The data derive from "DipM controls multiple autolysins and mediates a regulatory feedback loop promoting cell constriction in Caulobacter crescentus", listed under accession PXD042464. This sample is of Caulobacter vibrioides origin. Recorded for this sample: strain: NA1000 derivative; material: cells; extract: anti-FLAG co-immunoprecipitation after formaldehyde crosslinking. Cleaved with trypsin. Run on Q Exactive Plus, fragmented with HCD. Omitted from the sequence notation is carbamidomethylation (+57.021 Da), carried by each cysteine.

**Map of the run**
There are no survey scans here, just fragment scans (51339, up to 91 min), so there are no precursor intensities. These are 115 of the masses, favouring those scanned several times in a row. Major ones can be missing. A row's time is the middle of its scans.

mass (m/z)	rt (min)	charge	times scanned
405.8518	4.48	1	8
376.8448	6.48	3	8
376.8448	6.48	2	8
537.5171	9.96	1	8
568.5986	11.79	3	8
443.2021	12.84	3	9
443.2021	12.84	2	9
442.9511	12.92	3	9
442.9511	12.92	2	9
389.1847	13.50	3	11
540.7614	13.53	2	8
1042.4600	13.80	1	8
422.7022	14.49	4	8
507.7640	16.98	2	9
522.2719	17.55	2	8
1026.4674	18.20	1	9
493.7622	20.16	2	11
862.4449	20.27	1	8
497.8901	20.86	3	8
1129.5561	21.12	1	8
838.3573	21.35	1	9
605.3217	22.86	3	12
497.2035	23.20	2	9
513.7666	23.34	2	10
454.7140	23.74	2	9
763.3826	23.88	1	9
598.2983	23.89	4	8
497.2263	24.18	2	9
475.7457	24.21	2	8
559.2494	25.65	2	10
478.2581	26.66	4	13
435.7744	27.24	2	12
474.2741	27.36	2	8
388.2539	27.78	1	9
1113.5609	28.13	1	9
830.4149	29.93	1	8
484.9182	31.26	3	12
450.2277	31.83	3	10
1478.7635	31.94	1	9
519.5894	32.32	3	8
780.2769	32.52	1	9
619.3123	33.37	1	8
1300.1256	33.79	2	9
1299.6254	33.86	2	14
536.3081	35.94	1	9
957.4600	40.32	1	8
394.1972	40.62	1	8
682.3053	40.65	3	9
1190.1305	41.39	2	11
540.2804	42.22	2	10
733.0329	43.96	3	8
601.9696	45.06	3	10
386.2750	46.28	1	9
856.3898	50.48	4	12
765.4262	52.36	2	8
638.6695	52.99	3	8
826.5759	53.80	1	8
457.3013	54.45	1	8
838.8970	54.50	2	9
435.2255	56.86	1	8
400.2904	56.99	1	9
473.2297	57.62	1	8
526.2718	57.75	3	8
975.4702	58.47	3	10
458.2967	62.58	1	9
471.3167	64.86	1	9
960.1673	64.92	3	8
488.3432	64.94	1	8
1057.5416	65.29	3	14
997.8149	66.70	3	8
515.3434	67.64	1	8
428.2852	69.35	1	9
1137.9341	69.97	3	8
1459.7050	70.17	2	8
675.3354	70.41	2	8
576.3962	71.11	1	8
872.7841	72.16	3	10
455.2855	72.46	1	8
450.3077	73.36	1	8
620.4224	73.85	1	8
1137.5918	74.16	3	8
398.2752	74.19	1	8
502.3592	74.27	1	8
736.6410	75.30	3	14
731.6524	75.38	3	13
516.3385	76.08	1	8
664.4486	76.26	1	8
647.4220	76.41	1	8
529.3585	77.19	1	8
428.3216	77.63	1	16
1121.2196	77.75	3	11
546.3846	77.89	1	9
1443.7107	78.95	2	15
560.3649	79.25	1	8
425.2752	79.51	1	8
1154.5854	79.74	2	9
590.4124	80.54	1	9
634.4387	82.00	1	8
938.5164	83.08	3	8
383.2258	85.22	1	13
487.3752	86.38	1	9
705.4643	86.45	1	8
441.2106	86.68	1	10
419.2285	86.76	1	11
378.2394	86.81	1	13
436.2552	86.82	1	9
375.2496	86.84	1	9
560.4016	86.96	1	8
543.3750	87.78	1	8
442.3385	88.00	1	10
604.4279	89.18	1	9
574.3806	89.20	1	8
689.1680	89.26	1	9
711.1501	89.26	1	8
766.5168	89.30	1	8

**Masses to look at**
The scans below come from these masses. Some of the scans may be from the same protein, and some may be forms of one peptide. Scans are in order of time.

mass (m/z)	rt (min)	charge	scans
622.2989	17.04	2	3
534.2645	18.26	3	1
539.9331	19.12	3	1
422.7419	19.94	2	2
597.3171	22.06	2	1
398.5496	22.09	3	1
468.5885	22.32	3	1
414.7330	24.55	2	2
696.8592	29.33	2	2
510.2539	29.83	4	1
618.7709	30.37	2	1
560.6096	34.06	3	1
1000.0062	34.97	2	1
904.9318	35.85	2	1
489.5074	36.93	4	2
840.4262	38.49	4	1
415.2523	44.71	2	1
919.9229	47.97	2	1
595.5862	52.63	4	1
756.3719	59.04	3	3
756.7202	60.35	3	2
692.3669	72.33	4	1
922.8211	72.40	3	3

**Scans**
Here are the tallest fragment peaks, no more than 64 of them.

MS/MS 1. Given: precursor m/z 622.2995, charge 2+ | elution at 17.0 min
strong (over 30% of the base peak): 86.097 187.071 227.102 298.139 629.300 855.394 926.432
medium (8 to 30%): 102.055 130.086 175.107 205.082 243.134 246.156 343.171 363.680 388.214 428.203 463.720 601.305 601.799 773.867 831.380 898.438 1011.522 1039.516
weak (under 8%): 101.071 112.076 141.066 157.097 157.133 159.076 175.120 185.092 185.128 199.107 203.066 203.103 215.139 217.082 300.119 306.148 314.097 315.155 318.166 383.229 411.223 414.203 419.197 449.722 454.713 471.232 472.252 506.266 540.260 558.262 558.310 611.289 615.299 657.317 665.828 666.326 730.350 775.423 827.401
Matched peaks:
86.097	L/I immonium
102.055	E immonium
141.066	internal-AS-18
157.133	internal-AI-28
159.076	internal-AS
185.128	internal-AI
187.071	y2-18
199.107	internal-PE-28
205.082	y2
215.139	internal-IE-28
227.102	internal-PE
243.134	internal-IE
298.139	internal-APE
306.148	b7-18^2
315.155	b7^2
318.166	y3
343.171	b3
363.680	b8^2
411.223	internal-PEAI
419.197	b9-18^2
428.203	b9^2
454.713	b10-18^2
463.720	b10^2
471.232	b5
558.262	b6
601.305	a7
611.289	b7-18
615.299	y6
629.300	b7
827.401	a9
855.394	b9
898.438	a10
926.432	b10
1011.522	a11
1039.516	b11
Plausible peptides: {"RADGASAPEAIEG": 0.99}

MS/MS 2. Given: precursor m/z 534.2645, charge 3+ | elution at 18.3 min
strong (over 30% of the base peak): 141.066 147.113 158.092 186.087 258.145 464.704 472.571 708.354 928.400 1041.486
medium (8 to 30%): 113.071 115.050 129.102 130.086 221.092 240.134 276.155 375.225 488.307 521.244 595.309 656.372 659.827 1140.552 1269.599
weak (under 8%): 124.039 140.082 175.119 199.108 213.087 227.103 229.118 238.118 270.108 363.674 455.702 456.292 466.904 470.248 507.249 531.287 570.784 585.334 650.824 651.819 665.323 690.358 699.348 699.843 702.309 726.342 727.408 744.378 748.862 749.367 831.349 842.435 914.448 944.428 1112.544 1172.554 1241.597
Matched peaks:
129.102	y1-18
130.086	y1-17
147.113	y1
158.092	a2
186.087	b2
199.108	internal-PE-28
227.103	internal-PE
229.118	internal-DI
258.145	y2-18
276.155	y2
375.225	y3
472.571	y12^3
488.307	y4
595.309	y10^2
650.824	y11-18^2
659.827	y11^2
699.348	y12-18^2
699.843	y12-17^2
708.354	y12^2
726.342	internal-PEERVD
Plausible peptides: {"NAPEERVDSDIVEK": 0.99}

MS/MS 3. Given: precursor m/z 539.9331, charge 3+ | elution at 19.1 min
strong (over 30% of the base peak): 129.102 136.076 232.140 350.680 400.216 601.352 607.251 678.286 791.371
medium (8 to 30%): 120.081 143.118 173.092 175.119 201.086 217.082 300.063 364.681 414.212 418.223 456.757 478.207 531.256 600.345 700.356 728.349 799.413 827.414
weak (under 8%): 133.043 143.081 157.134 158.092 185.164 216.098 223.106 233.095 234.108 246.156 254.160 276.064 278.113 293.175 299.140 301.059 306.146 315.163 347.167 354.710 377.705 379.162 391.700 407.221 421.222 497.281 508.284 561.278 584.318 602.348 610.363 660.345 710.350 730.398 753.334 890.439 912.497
Matched peaks:
133.043	C(cam) immonium
158.092	y1-17
173.092	internal-AE-28
175.119	y1
201.086	internal-AE
232.140	y2
254.160	b2
276.064	internal-DC
347.167	y3
364.681	b6^2
414.212	b7^2
478.207	y4
497.281	b4
607.251	y5
678.286	y6
700.356	a6
728.349	b6
791.371	y7
827.414	b7
890.439	y8
Plausible peptides: {"RPKDCAVIAEMDGR": 0.99}

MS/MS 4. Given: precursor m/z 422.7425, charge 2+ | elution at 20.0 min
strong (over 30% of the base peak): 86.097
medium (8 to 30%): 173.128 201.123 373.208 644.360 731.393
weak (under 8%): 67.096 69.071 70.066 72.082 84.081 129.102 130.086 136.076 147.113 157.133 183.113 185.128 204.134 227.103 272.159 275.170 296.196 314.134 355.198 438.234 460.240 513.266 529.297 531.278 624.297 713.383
Matched peaks:
70.066	P immonium
84.081	K-17 immonium
86.097	L/I immonium
129.102	y1-18
130.086	y1-17
147.113	y1
157.133	internal-LA-28
173.128	a2
183.113	b2-18
185.128	internal-LA
201.123	b2
227.103	internal-PE
272.159	internal-SLA
296.196	b3-18
314.134	internal-SPE
355.198	y3-18
373.208	y3
460.240	y4
513.266	y5-18
531.278	y5
644.360	y6
713.383	y7-18
731.393	y7
Plausible peptides: {"ISLASPEK": 0.99}

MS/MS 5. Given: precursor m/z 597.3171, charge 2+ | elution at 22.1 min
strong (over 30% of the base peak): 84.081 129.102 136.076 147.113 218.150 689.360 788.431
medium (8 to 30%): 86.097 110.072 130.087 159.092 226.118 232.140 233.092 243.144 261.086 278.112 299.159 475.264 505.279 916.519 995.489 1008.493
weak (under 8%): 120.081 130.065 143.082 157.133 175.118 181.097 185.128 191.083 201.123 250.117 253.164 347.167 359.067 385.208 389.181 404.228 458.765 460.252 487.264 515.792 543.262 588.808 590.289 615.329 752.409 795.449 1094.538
Matched peaks:
84.081	K-17 immonium
129.102	y1-18
130.087	y1-17
136.076	Y immonium
147.113	y1
159.092	W immonium
201.123	y2-17
218.150	y2
243.144	internal-NK
250.117	a2
261.086	b2-17
278.112	b2
385.208	internal-VVDA
389.181	b3-17
404.228	y3
458.765	y8^2
475.264	y4
487.264	b4-18
505.279	b4
515.792	y9^2
588.808	precursor-17^2
590.289	y5
689.360	y6
788.431	y7
916.519	y8
Plausible peptides: {"YNKVVDAWAK": 0.99}

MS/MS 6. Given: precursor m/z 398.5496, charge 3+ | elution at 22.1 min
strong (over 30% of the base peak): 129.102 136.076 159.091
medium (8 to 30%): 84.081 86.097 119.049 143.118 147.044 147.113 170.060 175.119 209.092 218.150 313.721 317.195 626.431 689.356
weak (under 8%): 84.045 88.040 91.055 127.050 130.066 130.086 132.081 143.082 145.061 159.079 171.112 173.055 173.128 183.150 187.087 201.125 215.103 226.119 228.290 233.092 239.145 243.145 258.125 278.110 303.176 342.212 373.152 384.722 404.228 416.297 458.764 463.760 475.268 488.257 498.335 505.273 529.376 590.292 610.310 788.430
The same neutral mass as scan 5, in a different charge state and at about the same time. Recurring here: that scan's y1, y2, y3, y4, y5, y6, y7 and y8^2.
Matched peaks:
84.081	K-17 immonium
88.040	D immonium
129.102	y1-18
130.086	y1-17
136.076	Y immonium
147.113	y1
159.091	W immonium
201.125	y2-17
215.103	internal-VD
218.150	y2
243.145	internal-NK
258.125	internal-AW
278.110	b2
342.212	internal-NKV
373.152	internal-DAW
404.228	y3
458.764	y8^2
475.268	y4
488.257	b4-17
505.273	b4
590.292	y5
689.356	y6
788.430	y7
Plausible peptides: {"YNKVVDAWAK": 0.99}

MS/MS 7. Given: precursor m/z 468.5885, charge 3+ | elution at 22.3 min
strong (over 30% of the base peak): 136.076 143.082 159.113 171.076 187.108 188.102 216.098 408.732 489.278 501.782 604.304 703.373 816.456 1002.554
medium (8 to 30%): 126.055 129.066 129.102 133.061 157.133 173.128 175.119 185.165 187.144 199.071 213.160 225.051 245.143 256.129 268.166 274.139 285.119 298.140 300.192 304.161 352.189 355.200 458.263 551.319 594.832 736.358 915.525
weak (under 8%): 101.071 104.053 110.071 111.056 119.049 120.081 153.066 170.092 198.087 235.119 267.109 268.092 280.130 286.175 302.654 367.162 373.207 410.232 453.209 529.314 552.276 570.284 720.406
Matched peaks:
159.113	internal-SV-28
175.119	y1
185.165	internal-VL-28
187.108	internal-SV
188.102	a2
198.087	b2-18
199.071	b2-17
213.160	internal-VL
216.098	b2
245.143	y4^2
256.129	internal-SVS-18
268.166	internal-VSV-18
274.139	internal-SVS
285.119	b3-18
286.175	internal-VSV
300.192	internal-SVL
302.654	y5^2
304.161	y2
352.189	y6^2
373.207	internal-SVSV
408.732	y7^2
458.263	y8^2
489.278	y4
501.782	y9^2
551.319	y10^2
570.284	b6-18
594.832	y11^2
604.304	y5
703.373	y6
816.456	y7
915.525	y8
1002.554	y9
Plausible peptides: {"NTSVSVLVDGKER": 0.99}

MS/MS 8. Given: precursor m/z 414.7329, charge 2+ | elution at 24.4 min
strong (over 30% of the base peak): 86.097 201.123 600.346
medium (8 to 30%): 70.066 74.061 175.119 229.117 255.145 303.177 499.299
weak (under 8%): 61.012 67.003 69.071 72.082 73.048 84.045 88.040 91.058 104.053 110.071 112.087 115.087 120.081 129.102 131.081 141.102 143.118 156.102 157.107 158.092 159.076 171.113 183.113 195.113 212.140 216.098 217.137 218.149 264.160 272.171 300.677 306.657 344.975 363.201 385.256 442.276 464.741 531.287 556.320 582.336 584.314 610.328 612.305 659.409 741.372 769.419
Matched peaks:
70.066	P immonium
74.061	T immonium
86.097	L/I immonium
88.040	a1
112.087	R-17 immonium
131.081	internal-TG-28
143.118	internal-GL-28
157.107	y1-18
158.092	y1-17
159.076	internal-TG
171.113	internal-GL
175.119	y1
201.123	a2
216.098	internal-TGG
229.117	b2
255.145	y2-17
272.171	y2
300.677	y6^2
385.256	y3
442.276	y4
499.299	y5
582.336	y6-18
600.346	y6
Plausible peptides: {"DITGGLPR": 0.99}

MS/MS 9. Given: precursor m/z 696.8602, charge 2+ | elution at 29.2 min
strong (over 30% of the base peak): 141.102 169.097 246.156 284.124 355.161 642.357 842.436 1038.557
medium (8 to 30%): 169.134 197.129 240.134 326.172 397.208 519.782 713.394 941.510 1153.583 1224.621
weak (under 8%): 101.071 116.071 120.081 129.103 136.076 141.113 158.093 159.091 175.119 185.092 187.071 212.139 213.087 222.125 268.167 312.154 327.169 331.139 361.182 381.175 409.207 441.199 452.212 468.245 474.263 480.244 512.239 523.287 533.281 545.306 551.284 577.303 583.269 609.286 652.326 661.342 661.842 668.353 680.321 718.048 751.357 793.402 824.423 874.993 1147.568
Matched peaks:
141.102	a2
158.093	y1-17
169.097	b2
169.134	internal-PV-28
175.119	y1
185.092	internal-DP-28
187.071	internal-AD
197.129	internal-PV
212.139	a3
213.087	internal-DP
222.125	b3-18
240.134	b3
246.156	y2
284.124	internal-PAD
312.154	internal-DPV
326.172	internal-PVE
327.169	a4
355.161	b4
361.182	y3
381.175	internal-PADP
397.208	internal-PVEA
441.199	internal-DPVE
452.212	b5
468.245	internal-PAIDA
474.263	y4
480.244	internal-PADPV
519.782	y10^2
523.287	a6
545.306	y5
551.284	b6
609.286	internal-PADPVE
642.357	y6
652.326	a7
661.342	y13^2
661.842	y13^2+i
680.321	b7
713.394	y7
751.357	b8
824.423	y8-18
842.436	y8
941.510	y9
1038.557	y10
1147.568	b12
1153.583	y11
1224.621	y12
Plausible peptides: {"APADPVEAPAIDAR": 0.99}

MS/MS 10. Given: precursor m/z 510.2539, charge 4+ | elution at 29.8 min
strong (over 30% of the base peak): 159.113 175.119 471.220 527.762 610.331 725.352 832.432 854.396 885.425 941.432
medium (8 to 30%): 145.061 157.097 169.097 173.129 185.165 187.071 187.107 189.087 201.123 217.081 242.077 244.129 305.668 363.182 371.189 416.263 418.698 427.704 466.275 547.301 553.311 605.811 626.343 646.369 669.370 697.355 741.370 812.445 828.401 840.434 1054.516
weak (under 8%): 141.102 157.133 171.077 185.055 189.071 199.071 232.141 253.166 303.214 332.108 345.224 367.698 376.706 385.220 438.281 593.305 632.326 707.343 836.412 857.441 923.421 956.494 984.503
Matched peaks:
141.102	internal-PA-28
145.061	b2
157.097	internal-GV
169.097	internal-PA
173.129	internal-LS-28
175.119	y1
189.071	internal-MG
189.087	internal-SE-28
199.071	internal-SE-18
201.123	internal-LS
217.081	internal-SE
242.077	b3-18
303.214	y2
305.668	y5^2
332.108	internal-SED
363.182	y6^2
385.220	internal-DLR
418.698	y7-18^2
427.704	y7^2
438.281	internal-LRPA
466.275	y3
471.220	y8^2
527.762	y9^2
553.311	y4
593.305	y5-17
605.811	y11^2
610.331	y5
669.370	a7
697.355	b7
707.343	y6-18
725.352	y6
828.401	b8
854.396	y7
885.425	b9
923.421	y8-18
941.432	y8
956.494	a10
984.503	b10
1054.516	y9
Plausible peptides: {"GSDLRPAMGVLSEDGSYKR": 0.99}

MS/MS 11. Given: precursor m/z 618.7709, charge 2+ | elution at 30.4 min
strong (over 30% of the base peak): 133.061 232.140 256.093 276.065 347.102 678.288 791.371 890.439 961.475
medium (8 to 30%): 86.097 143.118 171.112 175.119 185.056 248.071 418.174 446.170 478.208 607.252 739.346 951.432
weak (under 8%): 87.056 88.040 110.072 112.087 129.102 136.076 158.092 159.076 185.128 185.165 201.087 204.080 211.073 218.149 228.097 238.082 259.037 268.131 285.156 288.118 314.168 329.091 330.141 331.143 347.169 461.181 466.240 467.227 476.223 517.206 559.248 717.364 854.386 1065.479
Against scan 3, the neutral mass is about 381.25 Da lighter. The peaks in common include that scan's y1, y2, y3, y4, y5, y6, y7 and y8. Moved by the same mass: scan 3's b6 to 347.102 (b3 here), b7 to 446.170 (b4 here).
Matched peaks:
86.097	L/I immonium
88.040	a1
112.087	R-17 immonium
158.092	y1-17
175.119	y1
185.128	internal-IA
201.087	internal-AE
232.140	y2
248.071	a2
276.065	b2
314.168	internal-IAE
329.091	b3-18
330.141	y3-17
331.143	internal-CAV
347.102	b3
347.169	y3
418.174	a4
446.170	b4
461.181	y4-17
478.208	y4
559.248	b5
607.252	y5
678.288	y6
791.371	y7
890.439	y8
961.475	y9
Plausible peptides: {"DCAVIAEMDGR": 0.99}
Probable co-eluting peptide: AVNPDSWAGYR [z=2] - b2 171.112, b3 285.156, y4 466.240, y6 739.346, y8 951.432, y9 1065.479

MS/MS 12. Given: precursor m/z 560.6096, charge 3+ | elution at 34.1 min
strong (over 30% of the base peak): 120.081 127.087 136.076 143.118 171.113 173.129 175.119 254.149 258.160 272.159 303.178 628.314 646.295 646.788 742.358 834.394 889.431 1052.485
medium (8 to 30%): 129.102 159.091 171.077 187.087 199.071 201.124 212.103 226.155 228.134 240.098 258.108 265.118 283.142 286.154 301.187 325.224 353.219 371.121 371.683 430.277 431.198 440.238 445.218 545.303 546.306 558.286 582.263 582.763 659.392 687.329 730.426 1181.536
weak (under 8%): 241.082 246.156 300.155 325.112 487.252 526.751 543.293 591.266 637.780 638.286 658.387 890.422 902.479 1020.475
Matched peaks:
120.081	F immonium
136.076	Y immonium
143.118	a2
171.113	b2
173.129	internal-TV-28
175.119	y1
201.124	internal-TV
228.134	internal-VQ
240.098	internal-QE-18
246.156	y2
254.149	b3-18
258.108	internal-QE
272.159	b3
286.154	y3-17
303.178	y3
353.219	b4-18
371.683	y7^2
440.238	y4
445.218	y8^2
526.751	y9^2
582.263	y10-18^2
582.763	y10-17^2
591.266	y10^2
628.314	y6
646.295	y11-18^2
646.788	y11-17^2
742.358	y7
889.431	y8
1181.536	y10
Plausible peptides: {"GLTVQEYFNSTHGAR": 0.99}

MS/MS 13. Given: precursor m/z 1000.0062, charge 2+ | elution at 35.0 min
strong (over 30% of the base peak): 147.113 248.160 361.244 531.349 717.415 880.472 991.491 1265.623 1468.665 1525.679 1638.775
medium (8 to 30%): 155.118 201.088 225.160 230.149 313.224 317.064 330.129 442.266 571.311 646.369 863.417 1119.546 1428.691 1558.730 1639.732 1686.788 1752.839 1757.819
Matched peaks:
147.113	y1
201.088	internal-AE
225.160	b2-17
230.149	y2-18
248.160	y2
313.224	b3
330.129	internal-AEE
361.244	y3
442.266	b4
531.349	y5
571.311	b5
646.369	y6
717.415	y7
863.417	b7
880.472	y8
991.491	b8
1119.546	b9
1265.623	y11
1428.691	y12
1468.665	b12
1525.679	b13
1638.775	b14
1686.788	y14
1757.819	y15
Plausible peptides: {"KLAEEYEQQYADGLITK": 0.99}

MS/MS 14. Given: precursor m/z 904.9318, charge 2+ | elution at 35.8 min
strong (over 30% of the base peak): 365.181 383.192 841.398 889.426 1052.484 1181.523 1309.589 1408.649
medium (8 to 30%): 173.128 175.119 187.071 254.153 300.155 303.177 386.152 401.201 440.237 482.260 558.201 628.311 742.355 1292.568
Relative to scan 12, this peptide measures about 129.04 Da heavier. The peaks in common include that scan's y1, y3, y4, y6, y7, y8 and y10. Shifted by that mass: that scan's b2 to 300.155 (b3 here), b3 to 401.201 (b4 here).
Matched peaks:
175.119	y1
187.071	b2
300.155	b3
303.177	y3
383.192	b4-18
401.201	b4
440.237	y4
482.260	b5-18
628.311	y6
742.355	y7
889.426	y8
1052.484	y9
1181.523	y10
1292.568	y11-17
1309.589	y11
1408.649	y12
Plausible peptides: {"EGLTVQEYFNSTHGAR": 0.99}

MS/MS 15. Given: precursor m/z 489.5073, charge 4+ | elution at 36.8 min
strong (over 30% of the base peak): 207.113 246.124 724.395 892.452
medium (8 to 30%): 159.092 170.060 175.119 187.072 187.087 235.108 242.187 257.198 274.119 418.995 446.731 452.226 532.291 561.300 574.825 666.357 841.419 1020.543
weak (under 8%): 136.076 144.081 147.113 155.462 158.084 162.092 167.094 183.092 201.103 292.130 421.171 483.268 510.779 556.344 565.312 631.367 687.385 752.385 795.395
Matched peaks:
136.076	Y immonium
159.092	W immonium
175.119	y1
187.072	internal-GE
207.113	internal-SF-28
235.108	internal-SF
242.187	internal-IK
246.124	a2
257.198	internal-KK
274.119	b2
292.130	internal-SFG
421.171	internal-SFGE
446.731	y7^2
452.226	y3
483.268	y12^3
510.779	y8^2
561.300	y14^3
565.312	y4
574.825	y9^2
631.367	y10^2
666.357	y5
724.395	y12^2
752.385	b13^2
795.395	y6
892.452	y7
1020.543	y8
Plausible peptides: {"SWSFGEIKKPETINYR": 0.99}

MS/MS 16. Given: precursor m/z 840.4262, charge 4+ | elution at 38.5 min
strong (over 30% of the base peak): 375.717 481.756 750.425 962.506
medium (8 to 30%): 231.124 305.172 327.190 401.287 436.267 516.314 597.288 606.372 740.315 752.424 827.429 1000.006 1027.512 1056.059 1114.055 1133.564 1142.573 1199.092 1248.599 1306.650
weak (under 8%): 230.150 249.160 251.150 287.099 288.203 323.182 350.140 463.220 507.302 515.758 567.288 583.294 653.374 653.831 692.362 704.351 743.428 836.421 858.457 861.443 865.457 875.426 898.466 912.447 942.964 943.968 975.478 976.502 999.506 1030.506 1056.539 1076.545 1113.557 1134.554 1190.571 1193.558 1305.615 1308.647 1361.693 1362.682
Matched peaks:
230.150	internal-TK
251.150	internal-HI
287.099	internal-DGN
288.203	y2
305.172	b3-18
323.182	b3
327.190	y5^2
375.717	y6^2
401.287	y3
436.267	b4
463.220	internal-GEYI
481.756	y8^2
507.302	b5
515.758	b10^2
516.314	y4
567.288	y10^2
597.288	b11^2
606.372	b6
653.374	y5
653.831	b12^2
704.351	b13^2
743.428	b7
750.425	y6
858.457	b8
861.443	b16^2
865.457	y7
875.426	y15-17^2
912.447	y16^2
942.964	b17^2
962.506	y8
976.502	y17^2
999.506	b18^2
1000.006	b18^2+i
1030.506	b10
1056.059	b19^2
1076.545	y9
1113.557	b20^2
1114.055	b20^2+i
1133.564	y10
1190.571	b22-17^2
1193.558	b11
1199.092	b22^2
1248.599	y11
1306.650	b12
1308.647	y23^2
1361.693	y12
Plausible peptides: {"GKHIAVHDGDYITKGEYIIDGNPDPHDILR": 0.99}

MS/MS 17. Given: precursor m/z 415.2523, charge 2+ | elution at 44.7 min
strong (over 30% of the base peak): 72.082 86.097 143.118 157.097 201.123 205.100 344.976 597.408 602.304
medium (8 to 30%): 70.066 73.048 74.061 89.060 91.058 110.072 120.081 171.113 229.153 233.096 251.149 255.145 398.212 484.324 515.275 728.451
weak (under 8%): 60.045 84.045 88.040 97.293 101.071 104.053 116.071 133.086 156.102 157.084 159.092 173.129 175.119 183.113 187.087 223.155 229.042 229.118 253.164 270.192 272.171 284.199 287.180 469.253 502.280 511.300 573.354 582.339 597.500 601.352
Matched peaks:
70.066	P immonium
72.082	V immonium
74.061	a1
86.097	L/I immonium
104.053	M immonium
205.100	a2
229.153	y2
233.096	b2
270.192	internal-IR
484.324	y4
502.280	b4
573.354	a5
597.408	y5
601.352	b5
728.451	y6
Plausible peptides: {"TMIRVPL": 0.95}

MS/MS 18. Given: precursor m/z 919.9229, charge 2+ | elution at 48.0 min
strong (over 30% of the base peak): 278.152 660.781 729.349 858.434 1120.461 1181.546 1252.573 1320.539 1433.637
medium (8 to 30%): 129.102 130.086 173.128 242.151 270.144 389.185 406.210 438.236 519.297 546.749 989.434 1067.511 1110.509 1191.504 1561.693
Matched peaks:
129.102	y1-18
130.086	y1-17
242.151	internal-LQ
278.152	y2
389.185	y3-17
406.210	y3
519.297	y4
546.749	y9-18^2
660.781	b12^2
729.349	b7
989.434	b9
1110.509	y9
1120.461	b10
1191.504	b11
1320.539	b12
1433.637	b13
1561.693	b14
Plausible peptides: {"ATDRVADEMMAELQMK": 0.90}

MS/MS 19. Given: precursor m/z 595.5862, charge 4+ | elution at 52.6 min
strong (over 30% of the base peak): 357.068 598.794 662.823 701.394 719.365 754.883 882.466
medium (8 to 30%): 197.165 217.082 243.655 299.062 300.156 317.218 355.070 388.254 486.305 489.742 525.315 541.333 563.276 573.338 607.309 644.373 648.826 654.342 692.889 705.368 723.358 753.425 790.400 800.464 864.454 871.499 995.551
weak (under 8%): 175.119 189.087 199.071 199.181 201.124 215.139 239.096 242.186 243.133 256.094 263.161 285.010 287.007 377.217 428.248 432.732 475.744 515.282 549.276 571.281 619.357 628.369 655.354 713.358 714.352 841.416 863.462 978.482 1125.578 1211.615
Matched peaks:
242.186	b2
263.161	y5^2
300.156	internal-LAD
317.218	y3
377.217	y7^2
388.254	y4
428.248	b4
432.732	y8-18^2
525.315	y5
541.333	b5
619.357	b12-18^2
628.369	b12^2
654.342	y12-17^2
692.889	b13^2
753.425	y7
790.400	y15-18^2
863.462	y16^2
864.454	y8-18
882.466	y8
995.551	y9
1211.615	y11
Plausible peptides: {"KLADILKDTGLSEIEVEHAGLK": 0.99}
Probable co-eluting peptide: LRDADAAAGHFAQIAAVGASPITR [z=4] - y1 175.119, y4 486.305, b5 571.281, y5 573.338, y6 644.373, y7 701.394, b7 713.358, y8 800.464, b9 841.416, y9 871.499

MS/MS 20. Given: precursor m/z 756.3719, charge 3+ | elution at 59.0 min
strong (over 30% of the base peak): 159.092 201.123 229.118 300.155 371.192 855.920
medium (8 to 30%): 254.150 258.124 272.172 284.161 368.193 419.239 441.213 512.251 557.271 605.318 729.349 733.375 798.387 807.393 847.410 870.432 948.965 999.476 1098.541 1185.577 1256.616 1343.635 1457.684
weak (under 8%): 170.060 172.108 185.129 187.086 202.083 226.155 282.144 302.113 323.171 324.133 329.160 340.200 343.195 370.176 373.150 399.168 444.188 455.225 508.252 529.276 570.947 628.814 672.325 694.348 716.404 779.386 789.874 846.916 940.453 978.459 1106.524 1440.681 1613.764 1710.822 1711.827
Matched peaks:
159.092	W immonium
185.129	internal-LA
201.123	a2
202.083	internal-NS
229.118	b2
254.150	internal-PGV
258.124	internal-AW
272.172	y2
282.144	b3-18
300.155	b3
329.160	internal-AAW
343.195	a4
368.193	internal-PGVN
371.192	b4
419.239	y3
455.225	internal-PGVNS
529.276	a5
557.271	b5
605.318	y4
628.814	y10^2
672.325	y11^2
729.349	y12^2
733.375	y5
798.387	y14-18^2
807.393	y14^2
846.916	y15-18^2
847.410	y15-17^2
855.920	y15^2
870.432	y6
940.453	y16-17^2
948.965	y16^2
999.476	y7
1098.541	y8
1185.577	y9
1256.616	y10
1343.635	y11
1457.684	y12
1613.764	y14
1710.822	y15
1711.827	y15+i
Plausible peptides: {"DLAAWPGVNSASVEHQWFRP": 0.99}

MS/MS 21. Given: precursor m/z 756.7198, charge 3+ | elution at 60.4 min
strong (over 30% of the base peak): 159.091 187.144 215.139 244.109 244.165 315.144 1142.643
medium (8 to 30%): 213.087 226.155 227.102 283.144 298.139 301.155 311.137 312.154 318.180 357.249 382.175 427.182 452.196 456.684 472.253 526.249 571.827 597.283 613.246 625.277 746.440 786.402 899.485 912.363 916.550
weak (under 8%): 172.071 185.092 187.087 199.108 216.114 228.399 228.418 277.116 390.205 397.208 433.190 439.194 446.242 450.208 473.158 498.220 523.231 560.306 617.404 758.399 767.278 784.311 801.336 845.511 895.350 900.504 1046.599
Matched peaks:
187.144	a2
215.139	b2
226.155	y2-18
244.165	y2
298.139	internal-PEA
312.154	internal-PDV
357.249	y3
390.205	internal-EFL
397.208	internal-PEAV
427.182	internal-PDVD
498.220	internal-PDVDA
526.249	internal-PEAVE
571.827	y10^2
613.246	internal-PDVDAD
617.404	y5
746.440	y6
845.511	y7
916.550	y8
1142.643	y10
Plausible peptides: {"ITPDVDADGNQPEAVEFLIPK": 0.90}

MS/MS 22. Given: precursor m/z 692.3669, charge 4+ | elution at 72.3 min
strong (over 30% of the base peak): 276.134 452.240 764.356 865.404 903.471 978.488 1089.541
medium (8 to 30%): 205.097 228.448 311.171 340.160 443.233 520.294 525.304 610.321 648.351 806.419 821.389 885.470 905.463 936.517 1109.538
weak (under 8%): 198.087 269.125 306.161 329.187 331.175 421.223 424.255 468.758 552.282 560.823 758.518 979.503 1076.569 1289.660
Matched peaks:
306.161	y2
311.171	internal-PVN
424.255	internal-PVNI
443.233	y8-18^2
452.240	y8^2
520.294	y4
610.321	internal-PVNIGE
648.351	y5
806.419	y7
885.470	y8-18
903.471	y8
978.488	b11-17
1076.569	b12-18
1089.541	y10
1289.660	y12
Plausible peptides: {"GTPVNIGEAVGVIAAQSIGEPGTQLTMR": 0.90}
Probable co-eluting peptide: FGAMLTPDDYVR [z=2] - b2 205.097, b3 276.134, y4 552.282, y6 764.356, y7 865.404, y9 1109.538

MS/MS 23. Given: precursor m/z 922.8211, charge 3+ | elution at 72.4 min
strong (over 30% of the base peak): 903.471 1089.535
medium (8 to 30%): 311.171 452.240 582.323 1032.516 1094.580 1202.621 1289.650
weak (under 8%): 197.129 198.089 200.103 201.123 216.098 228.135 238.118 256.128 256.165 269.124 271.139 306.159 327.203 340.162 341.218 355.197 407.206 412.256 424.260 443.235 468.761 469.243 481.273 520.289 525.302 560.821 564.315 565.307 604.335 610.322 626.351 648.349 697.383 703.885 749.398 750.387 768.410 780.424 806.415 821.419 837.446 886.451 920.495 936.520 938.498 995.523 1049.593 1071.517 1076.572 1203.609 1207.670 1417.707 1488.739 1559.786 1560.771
The same neutral mass as scan 22, in a different charge state and at about the same time. Shared peaks include scan 22's y2, y4, y5, y7, y8, y8^2, y10 and y12.
Matched peaks:
197.129	internal-PV
198.089	internal-QS-18
200.103	internal-AQ
201.123	internal-SI
216.098	internal-QS
228.135	a3
238.118	b3-18
256.128	b3
256.165	internal-VGV
271.139	internal-AAQ
306.159	y2
311.171	internal-PVN
327.203	a4
341.218	internal-GVIA
355.197	b4
407.206	y3
443.235	y8-18^2
452.240	y8^2
469.243	b5
481.273	internal-PVNIG
520.289	y4
564.315	b6-18
582.323	b6
610.322	internal-PVNIGE
648.349	y5
749.398	y6
750.387	b8-18
806.415	y7
821.419	b9-18
886.451	y8-17
903.471	y8
920.495	b10-18
938.498	b10
995.523	b11
1032.516	y9
1071.517	y10-18
1076.572	b12-18
1089.535	y10
1094.580	b12
1202.621	y11
1207.670	b13
1289.650	y12
1417.707	y13
1488.739	y14
1559.786	y15
Plausible peptides: {"GTPVNIGEAVGVIAAQSIGEPGTQLTMR": 0.99}

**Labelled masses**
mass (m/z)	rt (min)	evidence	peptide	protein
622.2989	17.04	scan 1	RADGASAPEAIEG	rpsE
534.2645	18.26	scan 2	NAPEERVDSDIVEK	rpsE
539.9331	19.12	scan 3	RPKDCAVIAEMDGR	rpoC
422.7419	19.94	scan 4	ISLASPEK	rpoC
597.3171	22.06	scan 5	YNKVVDAWAK	rpoC
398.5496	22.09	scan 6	YNKVVDAWAK	rpoC
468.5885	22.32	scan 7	NTSVSVLVDGKER	rpoC
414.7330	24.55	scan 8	DITGGLPR	rpoC
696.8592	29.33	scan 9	APADPVEAPAIDAR	Biotin carboxyl carrier protein of acetyl-CoA carboxylase (A0A0H3C9I8)
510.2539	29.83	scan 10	GSDLRPAMGVLSEDGSYKR	rpoC
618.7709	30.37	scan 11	DCAVIAEMDGR	rpoC
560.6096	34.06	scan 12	GLTVQEYFNSTHGAR	rpoC
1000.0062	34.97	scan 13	KLAEEYEQQYADGLITK	rpoC
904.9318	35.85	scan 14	EGLTVQEYFNSTHGAR	rpoC
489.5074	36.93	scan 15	SWSFGEIKKPETINYR	rpoC
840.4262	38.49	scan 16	GKHIAVHDGDYITKGEYIIDGNPDPHDILR	rpoC
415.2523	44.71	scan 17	TMIRVPL	rpsE
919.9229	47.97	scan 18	ATDRVADEMMAELQMK	rpoC
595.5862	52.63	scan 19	KLADILKDTGLSEIEVEHAGLK	Biotin carboxyl carrier protein of acetyl-CoA carboxylase (A0A0H3C9I8)
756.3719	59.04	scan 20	DLAAWPGVNSASVEHQWFRP	Uncharacterized protein (A0A0H3C754)
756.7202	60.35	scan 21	ITPDVDADGNQPEAVEFLIPK	rpoC
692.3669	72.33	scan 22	GTPVNIGEAVGVIAAQSIGEPGTQLTMR	rpoC
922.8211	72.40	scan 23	GTPVNIGEAVGVIAAQSIGEPGTQLTMR	rpoC

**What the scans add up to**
- Scans 1, 2 and 17: 3 peptides of Small ribosomal subunit protein uS5 (rpsE, B8H4F1). These scans cover residues 21-34, 90-96 and 189-201 of its 201 residues.
- Scans 3, 4, 5, 6, 7, 8, 10, 11, 12, 13, 14, 15, 16, 18, 21, 22 and 23: 15 peptides of DNA-directed RNA polymerase subunit beta' (rpoC, Q9AAU1). These scans cover residues 23-30, 33-48, 659-675, 679-704, 761-776, 902-929, 973-985, 1063-1081, 1124-1131, 1140-1153 and 1168-1218 of its 1396 residues.
- Scans 9 and 19: 2 peptides of Biotin carboxyl carrier protein of acetyl-CoA carboxylase (CCNA_01960, A0A0H3C9I8). These scans cover residues 6-19 and 23-44 of its 170 residues.